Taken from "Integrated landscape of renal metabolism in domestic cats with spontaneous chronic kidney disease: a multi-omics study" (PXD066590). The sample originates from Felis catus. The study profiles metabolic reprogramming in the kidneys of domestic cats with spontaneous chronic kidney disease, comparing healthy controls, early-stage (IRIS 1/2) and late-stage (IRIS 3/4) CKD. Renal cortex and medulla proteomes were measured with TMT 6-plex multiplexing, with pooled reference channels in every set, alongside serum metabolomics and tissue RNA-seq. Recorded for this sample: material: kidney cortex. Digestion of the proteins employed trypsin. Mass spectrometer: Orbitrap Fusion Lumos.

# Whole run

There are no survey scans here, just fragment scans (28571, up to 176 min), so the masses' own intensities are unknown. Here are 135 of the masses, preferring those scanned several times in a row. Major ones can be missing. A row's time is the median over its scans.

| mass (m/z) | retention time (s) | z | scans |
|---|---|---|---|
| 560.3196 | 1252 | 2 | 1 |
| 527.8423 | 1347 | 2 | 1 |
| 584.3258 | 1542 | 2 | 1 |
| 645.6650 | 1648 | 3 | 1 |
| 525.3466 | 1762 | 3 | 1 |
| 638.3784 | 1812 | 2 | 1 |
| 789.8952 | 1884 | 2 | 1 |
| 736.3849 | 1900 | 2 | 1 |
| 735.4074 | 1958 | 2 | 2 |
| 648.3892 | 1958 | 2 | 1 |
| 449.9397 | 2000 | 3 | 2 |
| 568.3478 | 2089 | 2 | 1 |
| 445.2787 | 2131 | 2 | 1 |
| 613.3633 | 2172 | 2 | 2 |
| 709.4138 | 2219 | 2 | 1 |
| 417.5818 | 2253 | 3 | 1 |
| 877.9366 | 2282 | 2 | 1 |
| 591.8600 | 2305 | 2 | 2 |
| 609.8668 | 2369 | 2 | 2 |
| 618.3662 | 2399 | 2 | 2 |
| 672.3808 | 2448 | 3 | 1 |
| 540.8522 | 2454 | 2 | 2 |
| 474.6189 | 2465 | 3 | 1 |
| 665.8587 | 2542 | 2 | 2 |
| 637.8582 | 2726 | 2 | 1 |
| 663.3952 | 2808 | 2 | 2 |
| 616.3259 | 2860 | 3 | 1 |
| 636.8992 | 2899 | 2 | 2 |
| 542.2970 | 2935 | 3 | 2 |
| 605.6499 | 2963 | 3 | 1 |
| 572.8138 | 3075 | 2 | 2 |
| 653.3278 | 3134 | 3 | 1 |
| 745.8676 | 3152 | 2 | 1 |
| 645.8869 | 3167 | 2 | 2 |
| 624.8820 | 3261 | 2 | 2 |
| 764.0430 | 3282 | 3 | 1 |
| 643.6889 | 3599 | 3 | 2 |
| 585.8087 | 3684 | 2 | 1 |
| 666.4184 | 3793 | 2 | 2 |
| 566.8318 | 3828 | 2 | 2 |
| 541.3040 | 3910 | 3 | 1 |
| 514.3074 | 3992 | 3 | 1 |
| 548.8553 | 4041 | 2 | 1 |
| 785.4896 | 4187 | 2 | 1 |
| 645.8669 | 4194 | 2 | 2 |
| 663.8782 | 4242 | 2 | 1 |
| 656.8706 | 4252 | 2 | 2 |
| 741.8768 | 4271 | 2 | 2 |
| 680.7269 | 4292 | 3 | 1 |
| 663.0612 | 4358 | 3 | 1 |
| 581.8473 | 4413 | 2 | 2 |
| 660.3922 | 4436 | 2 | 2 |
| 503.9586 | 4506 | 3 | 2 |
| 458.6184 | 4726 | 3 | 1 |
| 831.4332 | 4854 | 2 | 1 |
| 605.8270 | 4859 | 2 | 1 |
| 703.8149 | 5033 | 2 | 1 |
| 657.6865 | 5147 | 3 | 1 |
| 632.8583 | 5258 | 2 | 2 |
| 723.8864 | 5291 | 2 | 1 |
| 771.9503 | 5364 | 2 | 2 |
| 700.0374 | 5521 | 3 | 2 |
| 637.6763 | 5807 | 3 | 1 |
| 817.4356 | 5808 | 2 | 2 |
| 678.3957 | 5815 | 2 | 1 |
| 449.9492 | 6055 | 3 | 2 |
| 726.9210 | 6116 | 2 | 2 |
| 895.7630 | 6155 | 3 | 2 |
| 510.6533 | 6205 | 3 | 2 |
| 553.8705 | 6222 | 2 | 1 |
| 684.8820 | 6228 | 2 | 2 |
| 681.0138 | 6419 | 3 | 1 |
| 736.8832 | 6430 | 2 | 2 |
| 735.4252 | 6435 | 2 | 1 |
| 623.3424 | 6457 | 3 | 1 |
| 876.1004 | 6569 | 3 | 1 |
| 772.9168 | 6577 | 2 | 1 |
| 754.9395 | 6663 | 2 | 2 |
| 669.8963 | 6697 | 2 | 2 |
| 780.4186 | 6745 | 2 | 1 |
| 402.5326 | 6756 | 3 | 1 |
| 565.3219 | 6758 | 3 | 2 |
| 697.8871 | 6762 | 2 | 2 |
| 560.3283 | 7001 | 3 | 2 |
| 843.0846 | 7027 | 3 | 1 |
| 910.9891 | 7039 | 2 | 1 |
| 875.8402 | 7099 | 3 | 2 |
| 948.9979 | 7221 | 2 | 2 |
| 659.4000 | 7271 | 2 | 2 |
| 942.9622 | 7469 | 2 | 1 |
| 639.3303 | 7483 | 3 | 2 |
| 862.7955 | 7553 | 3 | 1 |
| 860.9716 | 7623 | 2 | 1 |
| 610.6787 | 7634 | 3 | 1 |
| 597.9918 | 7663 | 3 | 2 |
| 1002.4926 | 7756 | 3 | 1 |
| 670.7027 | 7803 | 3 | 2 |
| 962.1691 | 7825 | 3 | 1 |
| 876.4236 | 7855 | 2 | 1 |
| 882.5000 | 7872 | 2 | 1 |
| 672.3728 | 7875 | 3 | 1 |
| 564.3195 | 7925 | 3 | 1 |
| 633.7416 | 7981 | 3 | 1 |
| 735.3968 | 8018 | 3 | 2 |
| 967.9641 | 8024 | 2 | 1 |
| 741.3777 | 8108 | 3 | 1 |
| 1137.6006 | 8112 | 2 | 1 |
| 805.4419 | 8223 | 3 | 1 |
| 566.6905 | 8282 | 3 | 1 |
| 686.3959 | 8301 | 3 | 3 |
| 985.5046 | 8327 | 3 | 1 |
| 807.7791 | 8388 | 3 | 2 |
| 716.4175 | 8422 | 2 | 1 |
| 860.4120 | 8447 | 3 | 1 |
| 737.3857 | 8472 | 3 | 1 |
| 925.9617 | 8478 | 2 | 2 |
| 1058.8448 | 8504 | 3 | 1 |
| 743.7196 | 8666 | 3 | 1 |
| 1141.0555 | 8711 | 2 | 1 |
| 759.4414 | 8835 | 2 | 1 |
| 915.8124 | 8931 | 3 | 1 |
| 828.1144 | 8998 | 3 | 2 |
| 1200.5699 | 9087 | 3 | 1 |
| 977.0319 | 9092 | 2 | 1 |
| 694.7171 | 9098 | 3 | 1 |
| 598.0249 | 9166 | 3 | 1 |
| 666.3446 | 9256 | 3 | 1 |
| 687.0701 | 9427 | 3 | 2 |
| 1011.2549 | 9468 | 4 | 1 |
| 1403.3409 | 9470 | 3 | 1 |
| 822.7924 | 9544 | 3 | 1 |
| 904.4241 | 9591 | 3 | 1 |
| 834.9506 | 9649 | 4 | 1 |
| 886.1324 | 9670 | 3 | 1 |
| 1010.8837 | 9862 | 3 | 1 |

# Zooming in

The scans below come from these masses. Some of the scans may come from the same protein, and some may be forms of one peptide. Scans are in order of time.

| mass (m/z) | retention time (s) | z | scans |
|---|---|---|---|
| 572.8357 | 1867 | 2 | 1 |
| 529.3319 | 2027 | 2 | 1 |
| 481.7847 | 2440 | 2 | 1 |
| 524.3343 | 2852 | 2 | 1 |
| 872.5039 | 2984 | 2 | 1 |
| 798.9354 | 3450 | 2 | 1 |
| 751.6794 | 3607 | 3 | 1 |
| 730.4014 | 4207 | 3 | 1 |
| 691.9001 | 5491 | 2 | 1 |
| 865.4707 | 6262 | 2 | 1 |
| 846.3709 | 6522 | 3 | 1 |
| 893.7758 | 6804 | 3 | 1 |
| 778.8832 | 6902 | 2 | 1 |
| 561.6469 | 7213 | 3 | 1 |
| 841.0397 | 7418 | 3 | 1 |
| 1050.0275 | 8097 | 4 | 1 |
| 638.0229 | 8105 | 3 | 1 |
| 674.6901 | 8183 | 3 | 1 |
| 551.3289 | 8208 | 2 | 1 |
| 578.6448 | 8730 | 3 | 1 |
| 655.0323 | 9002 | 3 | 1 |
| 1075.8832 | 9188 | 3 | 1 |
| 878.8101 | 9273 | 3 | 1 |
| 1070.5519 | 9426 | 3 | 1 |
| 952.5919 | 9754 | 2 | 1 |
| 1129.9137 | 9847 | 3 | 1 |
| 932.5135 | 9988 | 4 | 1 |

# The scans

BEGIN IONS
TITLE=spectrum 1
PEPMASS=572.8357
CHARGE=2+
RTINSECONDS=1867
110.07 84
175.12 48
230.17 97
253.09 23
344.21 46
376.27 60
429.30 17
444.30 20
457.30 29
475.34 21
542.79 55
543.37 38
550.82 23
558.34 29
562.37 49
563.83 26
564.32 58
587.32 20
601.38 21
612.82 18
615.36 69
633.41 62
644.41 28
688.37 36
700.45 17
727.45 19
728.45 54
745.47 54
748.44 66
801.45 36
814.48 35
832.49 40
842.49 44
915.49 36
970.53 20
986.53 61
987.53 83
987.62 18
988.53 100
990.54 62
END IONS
Ion assignments: 175.12 = y1, 230.17 = tag ion, 344.21 = b1, 429.30 = a2, 457.30 = b2, 558.34 = b3, 563.83 = p-H2O 2+, 564.32 = p-NH3 2+, 587.32 = y5, 615.36 = b4, 688.37 = y6, 700.45 = a5, 728.45 = b5, 801.45 = y7, 842.49 = b6
Peptide: [+229.1629]-NLTGLNQR - 0.99
Source protein: Ubiquinone biosynthesis protein (COQ9, A0ABI7VW95)
Probable second peptide in the scan: [+229.1629]-TLVTTSHDASVK[+229.1629]/3 at m/z 573.00, with 376.27 = y1, 444.30 = b2, 475.34 = y2, 543.37 = b3, 562.37 = y3, 633.41 = y4, 644.41 = b4, 745.47 = b5, 748.44 = y5, 832.49 = b6

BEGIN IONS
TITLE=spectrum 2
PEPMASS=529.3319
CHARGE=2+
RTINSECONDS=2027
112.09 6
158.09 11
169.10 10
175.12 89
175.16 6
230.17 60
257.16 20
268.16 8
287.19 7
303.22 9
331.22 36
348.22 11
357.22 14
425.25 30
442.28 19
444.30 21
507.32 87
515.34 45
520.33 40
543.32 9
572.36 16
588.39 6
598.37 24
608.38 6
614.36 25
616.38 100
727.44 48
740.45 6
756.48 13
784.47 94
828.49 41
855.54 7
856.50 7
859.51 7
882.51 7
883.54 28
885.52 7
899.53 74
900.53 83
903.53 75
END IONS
Ion assignments: 112.09 = R-NH3 immonium, 158.09 = y1-NH3, 169.10 = int. PA, 175.12 = y1, 230.17 = tag ion, 257.16 = y2-NH3, 268.16 = int. PAV, 303.22 = a1, 331.22 = b1, 425.25 = y4-NH3, 442.28 = y4, 444.30 = b2, 515.34 = b3, 520.33 = p-H2O 2+, 543.32 = y5, 588.39 = a4, 598.37 = b4-H2O, 614.36 = y6, 616.38 = b4, 727.44 = y7, 756.48 = a6, 784.47 = b6, 855.54 = a7, 883.54 = b7
Peptide: [+229.1629]-TLATPAVR - 0.99
Source protein: Dihydrolipoamide acetyltransferase component of pyruvate dehydrogenase complex (DBT, A0ABI7YYP4)

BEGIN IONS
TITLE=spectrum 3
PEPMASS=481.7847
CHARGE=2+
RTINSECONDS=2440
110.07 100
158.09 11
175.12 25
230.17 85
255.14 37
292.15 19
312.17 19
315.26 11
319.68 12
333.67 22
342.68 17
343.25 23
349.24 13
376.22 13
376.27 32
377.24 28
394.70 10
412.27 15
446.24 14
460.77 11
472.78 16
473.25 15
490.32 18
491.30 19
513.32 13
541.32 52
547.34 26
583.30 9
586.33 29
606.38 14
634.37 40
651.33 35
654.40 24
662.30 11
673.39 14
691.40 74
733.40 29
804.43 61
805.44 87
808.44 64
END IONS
Ion assignments: 158.09 = y1-NH3, 175.12 = y1, 230.17 = tag ion, 255.14 = y2-NH3, 312.17 = y3-NH3, 349.24 = a1, 377.24 = b1, 472.78 = p-H2O 2+, 473.25 = y5, 490.32 = b2, 547.34 = b3, 586.33 = y6, 606.38 = a4, 634.37 = b4, 673.39 = b5-H2O, 691.40 = b5
Peptide: [+229.1629]-FLGSGPR - 0.99
Source protein: Fumarate hydratase, mitochondrial (FH, A0ABI7WHS5)

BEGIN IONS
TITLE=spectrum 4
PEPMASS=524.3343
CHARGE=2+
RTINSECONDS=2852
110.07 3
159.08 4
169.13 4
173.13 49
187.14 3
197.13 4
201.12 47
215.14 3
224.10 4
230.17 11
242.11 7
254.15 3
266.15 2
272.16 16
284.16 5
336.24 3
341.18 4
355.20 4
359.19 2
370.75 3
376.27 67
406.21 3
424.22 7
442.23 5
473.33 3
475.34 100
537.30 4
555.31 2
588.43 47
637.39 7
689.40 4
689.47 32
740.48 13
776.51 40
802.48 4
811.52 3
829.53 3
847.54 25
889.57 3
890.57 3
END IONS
Ion assignments: 159.08 = int. AS, 173.13 = a2, 187.14 = int. TL-CO, 197.13 = int. TL-H2O, 201.12 = b2, 215.14 = int. TL, 230.17 = tag ion, 254.15 = b3-H2O, 272.16 = b3, 336.24 = y4-H2O 2+, 341.18 = b4-H2O, 359.19 = b4, 376.27 = y1, 442.23 = b5-H2O, 475.34 = y2, 555.31 = b6-H2O, 588.43 = y3, 689.47 = y4, 776.51 = y5, 829.53 = y6-H2O, 847.54 = y6
Peptide: SLASTLVK[+229.1629] - 0.99
Source protein: Ig kappa chain (A0A291NH05)

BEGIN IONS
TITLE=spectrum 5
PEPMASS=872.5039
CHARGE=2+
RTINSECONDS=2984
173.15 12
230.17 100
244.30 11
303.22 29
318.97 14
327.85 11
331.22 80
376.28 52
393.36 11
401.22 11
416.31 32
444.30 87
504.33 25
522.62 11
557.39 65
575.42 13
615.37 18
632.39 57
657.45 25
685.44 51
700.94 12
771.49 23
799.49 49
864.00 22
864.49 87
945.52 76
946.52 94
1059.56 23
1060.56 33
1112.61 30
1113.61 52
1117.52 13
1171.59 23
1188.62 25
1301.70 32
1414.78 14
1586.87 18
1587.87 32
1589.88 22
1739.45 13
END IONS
Ion assignments: 230.17 = tag ion, 303.22 = a1, 331.22 = b1, 376.28 = y1, 416.31 = a2, 444.30 = b2, 504.33 = y2, 557.39 = b3, 615.37 = y3-NH3, 632.39 = y3, 657.45 = a4, 685.44 = b4, 771.49 = a5, 799.49 = b5, 864.00 = p-NH3 2+, 945.52 = y6, 1059.56 = y7, 1112.61 = b8
Peptide: [+229.1629]-TIIQNPTDQQK[+229.1629] - 0.99
Source protein: Peptidase M24 domain-containing protein (PA2G4, A0ABI7ZN17)

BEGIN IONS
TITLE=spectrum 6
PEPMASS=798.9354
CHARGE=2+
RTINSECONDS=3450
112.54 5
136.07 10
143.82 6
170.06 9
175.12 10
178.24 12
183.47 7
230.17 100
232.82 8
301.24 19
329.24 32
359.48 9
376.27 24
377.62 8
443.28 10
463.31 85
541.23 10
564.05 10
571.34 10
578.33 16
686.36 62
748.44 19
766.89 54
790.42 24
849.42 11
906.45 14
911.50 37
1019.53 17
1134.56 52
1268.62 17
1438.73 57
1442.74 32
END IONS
Ion assignments: 136.07 = Y immonium, 230.17 = tag ion, 301.24 = a1, 329.24 = b1, 376.27 = y1, 443.28 = b2, 463.31 = y2, 571.34 = b3, 578.33 = y3, 686.36 = b4, 748.44 = y5, 790.42 = p-NH3 2+, 849.42 = b5, 906.45 = b6, 911.50 = y6, 1019.53 = b7, 1134.56 = b8, 1268.62 = y9
Peptide: [+229.1629]-VNQDYGLDSK[+229.1629] - 0.99
Source protein: Fumarate hydratase, mitochondrial (FH, A0ABI7WHS5)

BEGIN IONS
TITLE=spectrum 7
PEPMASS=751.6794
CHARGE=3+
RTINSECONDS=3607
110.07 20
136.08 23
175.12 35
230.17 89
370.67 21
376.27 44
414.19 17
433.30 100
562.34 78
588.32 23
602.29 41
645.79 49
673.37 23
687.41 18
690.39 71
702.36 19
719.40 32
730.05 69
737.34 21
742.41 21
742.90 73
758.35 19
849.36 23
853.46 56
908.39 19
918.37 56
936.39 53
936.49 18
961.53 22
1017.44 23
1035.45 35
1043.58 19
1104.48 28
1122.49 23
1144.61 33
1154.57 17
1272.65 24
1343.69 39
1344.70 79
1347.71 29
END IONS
Ion assignments: 136.08 = Y immonium, 230.17 = tag ion, 376.27 = y1, 433.30 = y2, 562.34 = y3, 602.29 = b4, 673.37 = y4-NH3, 690.39 = y4, 849.36 = b6, 853.46 = y5, 908.39 = a7, 918.37 = b7-H2O, 936.39 = b7, 936.49 = y6-CH4SO, 1017.44 = b8-H2O, 1035.45 = b8, 1104.48 = b9-H2O, 1122.49 = b9, 1154.57 = y8-CH4SO
Peptide: [+229.1629]-ADGESC[+57.0215]SVSMM[+15.9949]YQEGK[+229.1629] - 0.50; else [+229.1629]-ADGESC[+57.0215]SVSM[+15.9949]MYQEGK[+229.1629] - 0.45
Positional isomers that this scan does not fully resolve.
Source protein: Serpin family C member 1 (SERPINC1, A0ABI7WBH0)

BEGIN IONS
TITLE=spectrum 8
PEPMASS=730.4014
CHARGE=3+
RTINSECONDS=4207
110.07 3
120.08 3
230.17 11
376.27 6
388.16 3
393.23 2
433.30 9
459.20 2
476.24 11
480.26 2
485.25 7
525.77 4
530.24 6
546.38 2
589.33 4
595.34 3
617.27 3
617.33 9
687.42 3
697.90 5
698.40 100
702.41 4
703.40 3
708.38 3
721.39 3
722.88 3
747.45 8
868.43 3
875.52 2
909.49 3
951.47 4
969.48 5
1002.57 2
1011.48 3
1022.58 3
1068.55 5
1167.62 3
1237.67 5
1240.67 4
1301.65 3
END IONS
Ion assignments: 110.07 = H immonium, 120.08 = F immonium, 230.17 = tag ion, 376.27 = y1, 433.30 = y2, 476.24 = b7-H2O 2+, 485.25 = b7 2+, 525.77 = b8-H2O 2+, 546.38 = y3, 595.34 = b3, 747.45 = y6, 868.43 = b6, 875.52 = y7, 951.47 = b7-H2O, 969.48 = b7, 1022.58 = y8, 1068.55 = b8, 1167.62 = b9
Peptide: [+229.1629]-HEVSGETVVFQGGSLGK[+229.1629] - 0.99
Source protein: Ecm29 proteasome adaptor and scaffold (ECPAS, A0ABI7WG39)

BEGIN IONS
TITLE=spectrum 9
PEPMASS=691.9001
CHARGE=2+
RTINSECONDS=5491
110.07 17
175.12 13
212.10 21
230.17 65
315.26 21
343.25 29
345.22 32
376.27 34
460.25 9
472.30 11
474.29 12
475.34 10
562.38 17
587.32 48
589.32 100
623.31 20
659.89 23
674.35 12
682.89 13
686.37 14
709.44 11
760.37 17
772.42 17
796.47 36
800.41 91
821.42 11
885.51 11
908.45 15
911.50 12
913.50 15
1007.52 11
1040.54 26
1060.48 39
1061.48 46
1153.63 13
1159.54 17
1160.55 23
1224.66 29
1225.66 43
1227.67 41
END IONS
Ion assignments: 230.17 = tag ion, 315.26 = a1, 343.25 = b1, 376.27 = y1, 472.30 = b2, 475.34 = y2, 562.38 = y3, 587.32 = b3, 674.35 = b4, 682.89 = p-H2O 2+, 709.44 = y4, 796.47 = y5, 821.42 = b5, 908.45 = b6, 911.50 = y6, 1007.52 = b7, 1040.54 = y7
Peptide: [+229.1629]-IEDSFSVK[+229.1629] - 0.99
Source protein: Serpin family C member 1 (SERPINC1, A0ABI7WBH0)

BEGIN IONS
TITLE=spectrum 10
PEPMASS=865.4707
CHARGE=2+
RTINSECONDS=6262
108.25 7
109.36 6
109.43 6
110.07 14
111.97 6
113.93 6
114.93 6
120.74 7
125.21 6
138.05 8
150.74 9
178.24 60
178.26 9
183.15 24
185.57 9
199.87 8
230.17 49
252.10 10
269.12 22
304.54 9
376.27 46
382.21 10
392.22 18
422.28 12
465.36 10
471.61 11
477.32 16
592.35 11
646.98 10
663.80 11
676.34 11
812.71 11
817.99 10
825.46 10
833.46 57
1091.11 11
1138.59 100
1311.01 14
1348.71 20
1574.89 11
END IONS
Ion assignments: 230.17 = tag ion, 252.10 = b3-NH3, 269.12 = b3, 376.27 = y1, 382.21 = b4, 477.32 = y2, 592.35 = b6, 825.46 = y6, 1138.59 = y9, 1348.71 = y11
Peptide: NGPLPIPSEGSGFTK[+229.1629] - 0.85
Source protein: Ecm29 proteasome adaptor and scaffold (ECPAS, A0ABI7WG39)

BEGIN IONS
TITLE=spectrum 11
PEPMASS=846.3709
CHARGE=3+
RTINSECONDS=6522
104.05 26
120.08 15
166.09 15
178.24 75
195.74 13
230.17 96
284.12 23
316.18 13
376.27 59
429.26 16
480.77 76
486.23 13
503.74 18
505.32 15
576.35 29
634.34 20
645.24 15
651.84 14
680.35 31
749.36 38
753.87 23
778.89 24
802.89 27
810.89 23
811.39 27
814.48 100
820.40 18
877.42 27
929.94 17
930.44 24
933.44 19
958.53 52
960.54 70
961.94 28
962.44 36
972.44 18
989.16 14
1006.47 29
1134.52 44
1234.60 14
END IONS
Ion assignments: 104.05 = M immonium, 120.08 = F immonium, 166.09 = y1, 230.17 = tag ion, 480.77 = b4 2+, 651.84 = b8 2+, 680.35 = b9 2+, 753.87 = b10 2+, 810.89 = b12 2+, 811.39 = b12 2+ isotope, 933.44 = b15 2+, 960.54 = b4, 961.94 = b16 2+, 962.44 = b16 2+ isotope
Peptide: [+229.1629]-EEK[+229.1629]DPGMGGM[+15.9949]GGMGGGM[+15.9949]GGGMF - 0.45; else [+229.1629]-EEK[+229.1629]DPGMGGM[+15.9949]GGMGGGMGGGM[+15.9949]F - 0.35; else [+229.1629]-EEK[+229.1629]DPGMGGMGGM[+15.9949]GGGM[+15.9949]GGGMF - 0.05
Positional isomers that this scan does not fully resolve.
Source protein: 60 kDa heat shock protein, mitochondrial (A0ABI7YC12), if the peptide is right
Probable second peptide in the scan: [+229.1629]-EFQDAGEQVVSC[+57.0215]PADVAEK[+229.1629]/3 at m/z 846.42, with 376.27 = y1, 505.32 = y2, 576.35 = y3, 634.34 = b3, 749.36 = b4, 820.40 = b5, 877.42 = b6, 958.53 = y7, 1006.47 = b7, 1134.52 = b8

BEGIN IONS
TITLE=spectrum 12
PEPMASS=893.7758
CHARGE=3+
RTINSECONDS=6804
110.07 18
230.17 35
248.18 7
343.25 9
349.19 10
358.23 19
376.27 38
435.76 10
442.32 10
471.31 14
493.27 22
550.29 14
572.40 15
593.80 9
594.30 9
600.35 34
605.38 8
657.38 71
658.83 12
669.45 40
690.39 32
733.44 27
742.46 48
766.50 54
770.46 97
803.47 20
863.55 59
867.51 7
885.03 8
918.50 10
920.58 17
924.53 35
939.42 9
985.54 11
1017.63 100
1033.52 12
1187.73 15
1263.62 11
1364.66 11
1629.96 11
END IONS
Ion assignments: 110.07 = H immonium, 230.17 = tag ion, 343.25 = b1, 435.76 = b5 2+, 442.32 = b2, 493.27 = b6 2+, 550.29 = b7 2+, 593.80 = b8 2+, 594.30 = b8 2+ isotope, 605.38 = b3, 690.39 = y6, 733.44 = b4, 803.47 = y7, 918.50 = y8, 985.54 = b6, 1033.52 = y9, 1263.62 = y11, 1364.66 = y12
Peptide: [+229.1629]-LVYQHDNSETTEDDIPFVATR - 0.99
Source protein: Laminin G domain-containing protein (CSPG4, A0ABI7YH04)

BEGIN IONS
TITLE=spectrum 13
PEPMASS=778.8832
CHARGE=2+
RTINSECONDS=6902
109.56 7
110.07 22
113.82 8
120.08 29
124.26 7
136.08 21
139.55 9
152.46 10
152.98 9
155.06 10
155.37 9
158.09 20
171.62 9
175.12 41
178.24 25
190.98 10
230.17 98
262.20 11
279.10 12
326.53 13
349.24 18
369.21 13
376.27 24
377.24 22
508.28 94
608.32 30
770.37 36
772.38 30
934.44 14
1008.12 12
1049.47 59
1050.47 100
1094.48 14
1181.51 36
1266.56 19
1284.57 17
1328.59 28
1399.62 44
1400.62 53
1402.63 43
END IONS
Ion assignments: 120.08 = F immonium, 136.08 = Y immonium, 158.09 = y1-NH3, 175.12 = y1, 230.17 = tag ion, 349.24 = a1, 377.24 = b1, 508.28 = y4, 608.32 = b4, 770.37 = p-NH3 2+, 934.44 = b6, 1049.47 = b7
Peptide: [+229.1629]-FSSGYYDFSVR - 0.99
Source protein: Dolichyl-diphosphooligosaccharide--protein glycosyltransferase subunit 2 (RPN2, A0ABI8AH34)

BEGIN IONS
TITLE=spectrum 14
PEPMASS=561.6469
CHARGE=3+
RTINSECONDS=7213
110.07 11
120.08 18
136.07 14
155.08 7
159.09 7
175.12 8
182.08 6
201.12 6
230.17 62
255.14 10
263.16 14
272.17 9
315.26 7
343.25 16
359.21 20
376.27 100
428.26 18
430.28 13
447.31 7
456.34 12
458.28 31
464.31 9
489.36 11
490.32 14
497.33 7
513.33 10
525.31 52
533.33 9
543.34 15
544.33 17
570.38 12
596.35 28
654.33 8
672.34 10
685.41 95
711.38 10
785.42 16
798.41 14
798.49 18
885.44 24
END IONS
Ion assignments: 155.08 = int. PG, 175.12 = y1, 201.12 = int. LS, 230.17 = tag ion, 255.14 = y2-NH3, 263.16 = y5 2+, 272.17 = y2, 315.26 = a1, 343.25 = b1, 428.26 = y4, 456.34 = b2, 525.31 = y5, 570.38 = b3, 596.35 = y6, 685.41 = b4, 711.38 = y7, 798.41 = y8, 798.49 = b5, 885.44 = y9
Peptide: [+229.1629]-ILNDLSSDAPGVPR - 0.99
Source protein: cAMP responsive element binding protein 1 (CREB1, A0ABI7YXJ8)

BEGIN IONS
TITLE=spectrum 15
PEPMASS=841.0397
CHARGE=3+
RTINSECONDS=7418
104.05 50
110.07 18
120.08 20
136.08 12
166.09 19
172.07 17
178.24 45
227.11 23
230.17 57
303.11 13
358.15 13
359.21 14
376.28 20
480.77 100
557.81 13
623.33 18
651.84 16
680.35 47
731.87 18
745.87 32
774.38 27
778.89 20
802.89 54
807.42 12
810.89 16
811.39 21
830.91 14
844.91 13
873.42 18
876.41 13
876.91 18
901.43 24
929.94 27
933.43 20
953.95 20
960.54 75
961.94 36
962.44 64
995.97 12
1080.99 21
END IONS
Ion assignments: 104.05 = M immonium, 120.08 = F immonium, 166.09 = y1, 172.07 = int. GGG, 230.17 = tag ion, 303.11 = int. GMGG, 359.21 = b1, 480.77 = b4 2+, 557.81 = b6 2+, 623.33 = b7 2+, 651.84 = b8 2+, 680.35 = b9 2+, 745.87 = b10 2+, 774.38 = b11 2+, 802.89 = b12 2+, 876.41 = b13 2+, 876.91 = b13 2+ isotope, 933.43 = b15 2+, 960.54 = b4, 961.94 = b16 2+, 962.44 = b16 2+ isotope
Peptide: [+229.1629]-EEK[+229.1629]DPGMGGMGGM[+15.9949]GGGMGGGMF - 0.90
Source protein: 60 kDa heat shock protein, mitochondrial (A0ABI7YC12)

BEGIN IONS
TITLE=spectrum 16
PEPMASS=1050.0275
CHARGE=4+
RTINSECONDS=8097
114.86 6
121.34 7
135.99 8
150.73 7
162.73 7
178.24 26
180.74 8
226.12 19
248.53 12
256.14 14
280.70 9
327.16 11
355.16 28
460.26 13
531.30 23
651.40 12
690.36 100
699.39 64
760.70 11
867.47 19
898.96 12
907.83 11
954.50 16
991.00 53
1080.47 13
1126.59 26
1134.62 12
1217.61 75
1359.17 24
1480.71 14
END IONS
Ion assignments: 226.12 = int. PQ, 327.16 = int. TPQ, 355.16 = int. PQE, 460.26 = b2, 531.30 = b3, 690.36 = y6, 699.39 = b5, 867.47 = b7, 898.96 = y16 2+, 954.50 = b8, 991.00 = y18 2+, 1126.59 = b10, 1217.61 = y23 2+, 1359.17 = y25 2+
Peptide: [+229.1629]-TEAPAPASATPQEPWPGPTTPSPTSRPPWAVDPAFAER - 0.90
Source protein: PDZ and LIM domain protein 7 (PDLIM7, A0ABI7Y8F4)

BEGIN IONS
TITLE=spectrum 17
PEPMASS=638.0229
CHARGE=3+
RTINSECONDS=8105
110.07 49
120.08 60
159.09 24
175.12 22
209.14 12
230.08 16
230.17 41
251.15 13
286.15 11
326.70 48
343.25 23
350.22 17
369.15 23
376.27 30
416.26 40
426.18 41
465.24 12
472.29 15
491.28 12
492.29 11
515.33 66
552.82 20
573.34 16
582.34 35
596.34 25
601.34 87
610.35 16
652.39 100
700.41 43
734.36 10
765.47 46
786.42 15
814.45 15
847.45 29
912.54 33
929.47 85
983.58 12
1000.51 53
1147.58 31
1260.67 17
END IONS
Ion assignments: 110.07 = H immonium, 120.08 = F immonium, 175.12 = y1, 230.08 = int. ND, 230.17 = tag ion, 251.15 = int. LH, 286.15 = y2-NH3, 326.70 = y5 2+, 343.25 = b1, 350.22 = int. LHV, 416.26 = y3, 472.29 = b2, 492.29 = y8 2+, 515.33 = y4, 573.34 = a3, 601.34 = b3, 652.39 = y5, 700.41 = b4, 765.47 = y6, 814.45 = b5, 912.54 = y7, 929.47 = b6, 983.58 = y8, 1000.51 = b7, 1147.58 = b8, 1260.67 = b9
Peptide: [+229.1629]-LEEVNDAFLHVIQR - 0.99
Source protein: Enoyl reductase (ER) domain-containing protein (A0ABI7WMG4)

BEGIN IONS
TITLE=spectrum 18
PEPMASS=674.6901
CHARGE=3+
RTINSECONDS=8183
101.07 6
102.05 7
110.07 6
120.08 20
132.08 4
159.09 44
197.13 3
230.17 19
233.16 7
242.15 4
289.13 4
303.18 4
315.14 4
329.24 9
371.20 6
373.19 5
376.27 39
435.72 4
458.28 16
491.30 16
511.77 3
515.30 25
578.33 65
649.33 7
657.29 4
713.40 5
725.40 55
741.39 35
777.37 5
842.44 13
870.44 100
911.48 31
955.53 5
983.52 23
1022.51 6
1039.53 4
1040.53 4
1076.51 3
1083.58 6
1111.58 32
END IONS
Ion assignments: 101.07 = Q immonium, 102.05 = E immonium, 120.08 = F immonium, 159.09 = W immonium, 230.17 = tag ion, 242.15 = int. IQ, 315.14 = int. QW, 329.24 = b1, 376.27 = y1, 458.28 = b2, 491.30 = y2, 515.30 = b3, 578.33 = y3, 713.40 = a5, 725.40 = y4, 741.39 = b5, 842.44 = a6, 870.44 = b6, 911.48 = y5, 955.53 = a7, 983.52 = b7, 1022.51 = y6-NH3, 1039.53 = y6, 1040.53 = y6 isotope, 1083.58 = a8, 1111.58 = b8
Peptide: [+229.1629]-VEGPEEIQWFSDK[+229.1629] - 0.99
Source protein: Citramalyl-CoA lyase (CLYBL, A0ABI7WN51)

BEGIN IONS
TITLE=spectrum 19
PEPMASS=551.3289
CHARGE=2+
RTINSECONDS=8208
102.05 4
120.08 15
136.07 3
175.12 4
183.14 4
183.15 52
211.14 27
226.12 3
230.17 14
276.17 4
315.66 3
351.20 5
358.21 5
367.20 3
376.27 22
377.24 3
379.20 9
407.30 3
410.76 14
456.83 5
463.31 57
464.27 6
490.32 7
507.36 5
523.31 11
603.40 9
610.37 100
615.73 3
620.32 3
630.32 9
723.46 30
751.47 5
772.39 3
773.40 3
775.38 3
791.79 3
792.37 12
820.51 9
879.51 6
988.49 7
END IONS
Ion assignments: none made
Peptide: unidentified

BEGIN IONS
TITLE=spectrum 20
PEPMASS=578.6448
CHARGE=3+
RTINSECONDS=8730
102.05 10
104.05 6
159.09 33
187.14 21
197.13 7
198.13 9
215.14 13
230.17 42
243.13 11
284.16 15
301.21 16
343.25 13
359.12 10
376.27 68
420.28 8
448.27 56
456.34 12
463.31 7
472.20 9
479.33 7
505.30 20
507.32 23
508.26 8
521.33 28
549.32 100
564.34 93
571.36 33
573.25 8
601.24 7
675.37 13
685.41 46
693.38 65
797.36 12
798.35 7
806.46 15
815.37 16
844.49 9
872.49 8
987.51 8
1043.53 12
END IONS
Ion assignments: 102.05 = E immonium, 104.05 = M immonium, 187.14 = a2, 197.13 = b2-H2O, 215.14 = b2, 230.17 = tag ion, 243.13 = int. EL, 359.12 = int. NDE, 376.27 = y1, 472.20 = int. LNDE, 507.32 = y2, 564.34 = y3, 573.25 = b5, 675.37 = y4-H2O, 693.38 = y4, 797.36 = b7-H2O, 798.35 = b7-NH3, 806.46 = y5, 815.37 = b7
Peptide: TLNDELEIIEGMK[+229.1629] - 0.99
Source protein: 60 kDa heat shock protein, mitochondrial (A0ABI7YC12)

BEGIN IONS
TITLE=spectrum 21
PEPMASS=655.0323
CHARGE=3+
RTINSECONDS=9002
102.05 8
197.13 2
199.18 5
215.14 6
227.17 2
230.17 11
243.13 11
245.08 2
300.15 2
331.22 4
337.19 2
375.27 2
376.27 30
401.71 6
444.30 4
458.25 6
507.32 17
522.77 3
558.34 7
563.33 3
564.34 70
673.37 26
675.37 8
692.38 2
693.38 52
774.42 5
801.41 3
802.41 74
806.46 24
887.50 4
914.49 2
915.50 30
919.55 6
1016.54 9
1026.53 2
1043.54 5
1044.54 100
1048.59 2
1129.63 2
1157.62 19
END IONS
Against scan 20, the neutral mass is about 229.16 Da heavier. Recurring here: scan 20's y1, y2, y3, y4 and y5. Shifted by that mass: that scan's b2 to 444.30, b5 to 802.41, b7 to 1044.54.
Ion assignments: 102.05 = E immonium, 199.18 = int. II-CO, 215.14 = int. EL-CO, 227.17 = int. II, 230.17 = tag ion, 243.13 = int. EL, 245.08 = int. DE, 300.15 = int. IEG, 331.22 = b1, 376.27 = y1, 444.30 = b2, 507.32 = y2, 558.34 = b3, 564.34 = y3, 673.37 = b4, 675.37 = y4-H2O, 693.38 = y4, 774.42 = a5, 802.41 = b5, 806.46 = y5, 887.50 = a6, 915.50 = b6, 919.55 = y6, 1016.54 = a7, 1026.53 = b7-H2O, 1044.54 = b7, 1048.59 = y7, 1129.63 = a8, 1157.62 = b8
Peptide: [+229.1629]-TLNDELEIIEGMK[+229.1629] - 0.99
Source protein: 60 kDa heat shock protein, mitochondrial (A0ABI7YC12)

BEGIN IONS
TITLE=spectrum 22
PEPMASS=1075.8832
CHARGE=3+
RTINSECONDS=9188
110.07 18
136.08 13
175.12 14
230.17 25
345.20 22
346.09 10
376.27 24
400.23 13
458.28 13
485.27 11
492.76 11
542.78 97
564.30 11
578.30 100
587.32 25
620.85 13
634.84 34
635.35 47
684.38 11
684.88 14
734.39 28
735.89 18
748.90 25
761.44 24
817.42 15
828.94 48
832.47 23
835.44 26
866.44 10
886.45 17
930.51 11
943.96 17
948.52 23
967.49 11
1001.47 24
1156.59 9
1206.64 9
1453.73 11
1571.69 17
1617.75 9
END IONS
Ion assignments: 110.07 = H immonium, 230.17 = tag ion, 376.27 = y1, 485.27 = b7 2+, 542.78 = b8 2+, 578.30 = b9 2+, 634.84 = b10 2+, 635.35 = b10 2+ isotope, 684.38 = b11 2+, 684.88 = b11 2+ isotope, 748.90 = b12 2+, 761.44 = b5, 832.47 = b6, 1156.59 = y8, 1206.64 = y9-CH4SO
Peptide: [+229.1629]-FEALAAHDALVELSGAMNTTAC[+57.0215]SLM[+15.9949]K[+229.1629] - 0.90
Source protein: Fumarate hydratase, mitochondrial (FH, A0ABI7WHS5)

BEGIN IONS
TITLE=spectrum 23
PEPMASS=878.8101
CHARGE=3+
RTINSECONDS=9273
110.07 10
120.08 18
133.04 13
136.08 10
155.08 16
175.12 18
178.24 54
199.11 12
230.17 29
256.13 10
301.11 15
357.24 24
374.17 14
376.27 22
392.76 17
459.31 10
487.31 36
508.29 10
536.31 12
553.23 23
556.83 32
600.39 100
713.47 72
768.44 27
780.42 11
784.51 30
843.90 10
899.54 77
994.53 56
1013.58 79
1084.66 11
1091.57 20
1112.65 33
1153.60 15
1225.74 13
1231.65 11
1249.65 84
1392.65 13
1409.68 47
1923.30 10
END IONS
Ion assignments: 120.08 = F immonium, 133.04 = C(cam) immonium, 136.08 = Y immonium, 155.08 = int. PG, 175.12 = y1, 199.11 = int. TP, 230.17 = tag ion, 256.13 = int. PGT, 301.11 = int. ADN, 374.17 = int. PEF, 459.31 = a3, 487.31 = b3, 508.29 = y4, 600.39 = b4, 713.47 = b5, 768.44 = y6, 784.51 = b6, 899.54 = b7, 994.53 = y8, 1013.58 = b8, 1084.66 = a9, 1112.65 = b9, 1225.74 = b10, 1231.65 = y11-H2O, 1249.65 = y11, 1392.65 = y12-NH3, 1409.68 = y12
Peptide: [+229.1629]-GTVLLADNVIC[+57.0215]PGTPEFLAYVR - 0.99
Source protein: Catechol O-methyltransferase (COMT, A0ABI7ZH93)

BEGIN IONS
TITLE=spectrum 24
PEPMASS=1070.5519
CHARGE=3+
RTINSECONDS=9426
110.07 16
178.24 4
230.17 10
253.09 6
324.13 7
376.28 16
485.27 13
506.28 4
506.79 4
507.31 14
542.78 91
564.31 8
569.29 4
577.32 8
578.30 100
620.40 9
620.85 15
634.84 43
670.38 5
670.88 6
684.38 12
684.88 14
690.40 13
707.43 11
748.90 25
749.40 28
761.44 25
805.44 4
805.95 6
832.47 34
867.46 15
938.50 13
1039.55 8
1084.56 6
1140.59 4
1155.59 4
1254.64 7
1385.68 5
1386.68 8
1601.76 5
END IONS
Relative to scan 22, the neutral mass is about 15.99 Da lighter. Recurring here: scan 22's b6, b7 2+, b8 2+, b9 2+, b10 2+, b11 2+, b12 2+ and y1. Moved by the same mass: that scan's y8 to 1140.59.
Ion assignments: 110.07 = H immonium, 230.17 = tag ion, 253.09 = int. HD, 324.13 = int. AHD, 376.28 = y1, 485.27 = b7 2+, 506.28 = b2, 507.31 = y2, 542.78 = b8 2+, 569.29 = b9-H2O 2+, 577.32 = b3, 578.30 = b9 2+, 620.40 = y3, 634.84 = b10 2+, 684.38 = b11 2+, 684.88 = b11 2+ isotope, 690.40 = b4, 707.43 = y4, 748.90 = b12 2+, 749.40 = b12 2+ isotope, 761.44 = b5, 805.44 = b13 2+, 805.95 = b13 2+ isotope, 832.47 = b6, 867.46 = y5, 938.50 = y6, 1039.55 = y7, 1084.56 = b8, 1140.59 = y8, 1155.59 = b9, 1254.64 = y9, 1385.68 = y10, 1386.68 = y10 isotope
Peptide: [+229.1629]-FEALAAHDALVELSGAMNTTAC[+57.0215]SLMK[+229.1629] - 0.99
Source protein: Fumarate hydratase, mitochondrial (FH, A0ABI7WHS5)

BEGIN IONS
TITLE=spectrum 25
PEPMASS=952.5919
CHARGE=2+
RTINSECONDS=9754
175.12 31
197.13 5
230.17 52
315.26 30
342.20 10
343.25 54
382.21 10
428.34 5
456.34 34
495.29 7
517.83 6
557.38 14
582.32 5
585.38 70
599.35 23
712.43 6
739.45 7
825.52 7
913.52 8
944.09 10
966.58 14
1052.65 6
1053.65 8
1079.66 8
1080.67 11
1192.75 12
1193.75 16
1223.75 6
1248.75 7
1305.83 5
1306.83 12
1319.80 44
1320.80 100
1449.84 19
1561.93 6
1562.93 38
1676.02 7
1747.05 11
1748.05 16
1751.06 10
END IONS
Ion assignments: 175.12 = y1, 197.13 = int. PV, 230.17 = tag ion, 315.26 = a1, 343.25 = b1, 382.21 = int. PGLN, 428.34 = a2, 456.34 = b2, 495.29 = int. PGLNI, 557.38 = a3, 582.32 = y5-NH3, 585.38 = b3, 599.35 = y5, 712.43 = y6, 739.45 = b5, 825.52 = y7, 944.09 = p-NH3 2+, 966.58 = b7, 1052.65 = y9, 1053.65 = y9 isotope, 1079.66 = b8, 1080.67 = b8 isotope, 1192.75 = b9, 1193.75 = b9 isotope, 1305.83 = b10, 1319.80 = y12, 1561.93 = y14
Peptide: [+229.1629]-ILEPGLNILIPVLDR - 0.99
Source protein: Band 7 domain-containing protein (STOML2, A0ABI7WVI0)

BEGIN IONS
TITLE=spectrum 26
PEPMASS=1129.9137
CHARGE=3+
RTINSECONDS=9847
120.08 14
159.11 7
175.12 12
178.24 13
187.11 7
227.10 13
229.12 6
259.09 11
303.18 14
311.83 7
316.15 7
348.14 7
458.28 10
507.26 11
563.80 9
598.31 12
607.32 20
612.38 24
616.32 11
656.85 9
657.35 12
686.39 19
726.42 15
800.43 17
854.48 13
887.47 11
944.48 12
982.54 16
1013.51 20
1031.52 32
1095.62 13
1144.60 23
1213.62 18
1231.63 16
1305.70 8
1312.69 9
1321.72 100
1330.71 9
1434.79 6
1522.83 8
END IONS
Ion assignments: 120.08 = F immonium, 159.11 = int. SV-CO, 175.12 = y1, 187.11 = int. SV, 227.10 = int. PE, 229.12 = int. DL, 259.09 = int. EE, 303.18 = y2, 316.15 = int. SVE, 458.28 = b2, 612.38 = y5, 686.39 = b4, 726.42 = y6, 800.43 = b5, 854.48 = y7, 887.47 = b6, 944.48 = b7, 982.54 = y8, 1013.51 = b8-H2O, 1031.52 = b8, 1095.62 = y9, 1144.60 = b9, 1213.62 = b10-H2O, 1231.63 = b10, 1312.69 = b11-H2O, 1321.72 = y11, 1330.71 = b11, 1434.79 = y12
Peptide: [+229.1629]-LDLDNSGSLSVEEFMSLPELQQNPLVQR - 0.99
Source protein: Protein phosphatase 3 regulatory subunit B, alpha (PPP3R1, A0ABI7YZ23)

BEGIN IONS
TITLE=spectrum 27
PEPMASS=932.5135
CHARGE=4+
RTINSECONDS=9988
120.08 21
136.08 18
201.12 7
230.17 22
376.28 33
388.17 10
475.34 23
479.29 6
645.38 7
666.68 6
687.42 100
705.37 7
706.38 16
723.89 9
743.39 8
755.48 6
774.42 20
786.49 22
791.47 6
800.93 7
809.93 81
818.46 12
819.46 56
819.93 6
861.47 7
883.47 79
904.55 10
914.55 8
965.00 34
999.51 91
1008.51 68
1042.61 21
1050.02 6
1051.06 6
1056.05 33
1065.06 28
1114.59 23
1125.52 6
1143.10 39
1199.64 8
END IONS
Ion assignments: 120.08 = F immonium, 136.08 = Y immonium, 201.12 = int. SL, 230.17 = tag ion, 376.28 = y1, 475.34 = y2, 687.42 = y4, 723.89 = b11 2+, 774.42 = b12 2+, 786.49 = y5, 800.93 = b13-H2O 2+, 809.93 = b13 2+, 883.47 = b14 2+, 914.55 = y6, 965.00 = b15 2+, 999.51 = b16-H2O 2+, 1008.51 = b16 2+, 1042.61 = y8, 1056.05 = b17-H2O 2+, 1065.06 = b17 2+, 1114.59 = b18 2+, 1143.10 = b19 2+, 1199.64 = b20 2+
Peptide: [+229.1629]-ASLDRPFTSLETAFYSIVGLSSLGAQVPDVK[+229.1629] - 0.99
Source protein: Dolichyl-diphosphooligosaccharide--protein glycosyltransferase subunit 2 (RPN2, A0ABI8AH34)

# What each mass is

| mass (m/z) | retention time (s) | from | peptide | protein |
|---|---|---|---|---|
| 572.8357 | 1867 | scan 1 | [+229.1629]-NLTGLNQR | COQ9 |
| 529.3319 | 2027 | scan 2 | [+229.1629]-TLATPAVR | DBT |
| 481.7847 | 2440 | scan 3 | [+229.1629]-FLGSGPR | Fumarate hydratase, mitochondrial (A0ABI7WHS5) |
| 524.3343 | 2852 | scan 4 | SLASTLVK[+229.1629] | Ig kappa chain (A0A291NH05) |
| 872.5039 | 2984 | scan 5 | [+229.1629]-TIIQNPTDQQK[+229.1629] | PA2G4 |
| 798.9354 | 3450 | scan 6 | [+229.1629]-VNQDYGLDSK[+229.1629] | Fumarate hydratase, mitochondrial (A0ABI7WHS5) |
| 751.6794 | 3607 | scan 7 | [+229.1629]-ADGESC[+57.0215]SVSMM[+15.9949]YQEGK[+229.1629] (site uncertain) | SERPINC1 |
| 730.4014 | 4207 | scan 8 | [+229.1629]-HEVSGETVVFQGGSLGK[+229.1629] | ECPAS |
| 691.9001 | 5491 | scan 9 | [+229.1629]-IEDSFSVK[+229.1629] | SERPINC1 |
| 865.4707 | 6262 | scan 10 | NGPLPIPSEGSGFTK[+229.1629] | ECPAS |
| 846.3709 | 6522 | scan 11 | [+229.1629]-EEK[+229.1629]DPGMGGM[+15.9949]GGMGGGM[+15.9949]GGGMF (only a guess) | 60 kDa heat shock protein, mitochondrial (A0ABI7YC12), if the peptide is right |
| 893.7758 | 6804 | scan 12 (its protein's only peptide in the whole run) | [+229.1629]-LVYQHDNSETTEDDIPFVATR | CSPG4 (rests on one peptide) |
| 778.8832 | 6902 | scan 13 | [+229.1629]-FSSGYYDFSVR | RPN2 |
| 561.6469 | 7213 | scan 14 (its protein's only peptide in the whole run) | [+229.1629]-ILNDLSSDAPGVPR | CREB1 (rests on one peptide) |
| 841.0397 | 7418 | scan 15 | [+229.1629]-EEK[+229.1629]DPGMGGMGGM[+15.9949]GGGMGGGMF | 60 kDa heat shock protein, mitochondrial (A0ABI7YC12) |
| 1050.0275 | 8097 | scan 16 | [+229.1629]-TEAPAPASATPQEPWPGPTTPSPTSRPPWAVDPAFAER | PDLIM7 |
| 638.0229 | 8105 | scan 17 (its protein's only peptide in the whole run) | [+229.1629]-LEEVNDAFLHVIQR | Enoyl reductase (ER) domain-containing protein (A0ABI7WMG4) (rests on one peptide) |
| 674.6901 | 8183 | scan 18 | [+229.1629]-VEGPEEIQWFSDK[+229.1629] | CLYBL |
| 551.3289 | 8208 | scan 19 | unassigned | - |
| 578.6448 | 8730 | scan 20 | TLNDELEIIEGMK[+229.1629] | 60 kDa heat shock protein, mitochondrial (A0ABI7YC12) |
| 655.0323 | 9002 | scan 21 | [+229.1629]-TLNDELEIIEGMK[+229.1629] | 60 kDa heat shock protein, mitochondrial (A0ABI7YC12) |
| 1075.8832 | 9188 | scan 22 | [+229.1629]-FEALAAHDALVELSGAMNTTAC[+57.0215]SLM[+15.9949]K[+229.1629] | Fumarate hydratase, mitochondrial (A0ABI7WHS5) |
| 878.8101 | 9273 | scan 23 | [+229.1629]-GTVLLADNVIC[+57.0215]PGTPEFLAYVR | COMT |
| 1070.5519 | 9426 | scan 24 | [+229.1629]-FEALAAHDALVELSGAMNTTAC[+57.0215]SLMK[+229.1629] | Fumarate hydratase, mitochondrial (A0ABI7WHS5) |
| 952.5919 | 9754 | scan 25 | [+229.1629]-ILEPGLNILIPVLDR | STOML2 |
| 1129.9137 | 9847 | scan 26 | [+229.1629]-LDLDNSGSLSVEEFMSLPELQQNPLVQR | PPP3R1 |
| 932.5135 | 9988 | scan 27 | [+229.1629]-ASLDRPFTSLETAFYSIVGLSSLGAQVPDVK[+229.1629] | RPN2 |

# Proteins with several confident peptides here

- Scans 3, 6, 22 and 24: 3 peptides of Fumarate hydratase, mitochondrial (FH, A0ABI7WHS5). These scans cover residues 128-137, 334-359 and 366-372 of its 532 residues.
- Scans 7 and 9: 2 peptides of Serpin family C member 1 (SERPINC1, A0ABI7WBH0). These scans cover residues 274-289 and 357-364 of its 449 residues.
- Scans 8 and 10: 2 peptides of Ecm29 proteasome adaptor and scaffold (ECPAS, A0ABI7WG39). These scans cover residues 823-837 and 1040-1056 of its 1845 residues.
- Scans 13 and 27: 2 peptides of Dolichyl-diphosphooligosaccharide--protein glycosyltransferase subunit 2 (RPN2, A0ABI8AH34). These scans cover residues 81-111 and 383-393 of its 673 residues.
- Scans 15, 20 and 21: 2 peptides of 60 kDa heat shock protein, mitochondrial (A0ABI7YC12). These scans cover residues 196-208 and 542-563 of its 563 residues. Scan 11 may belong here too.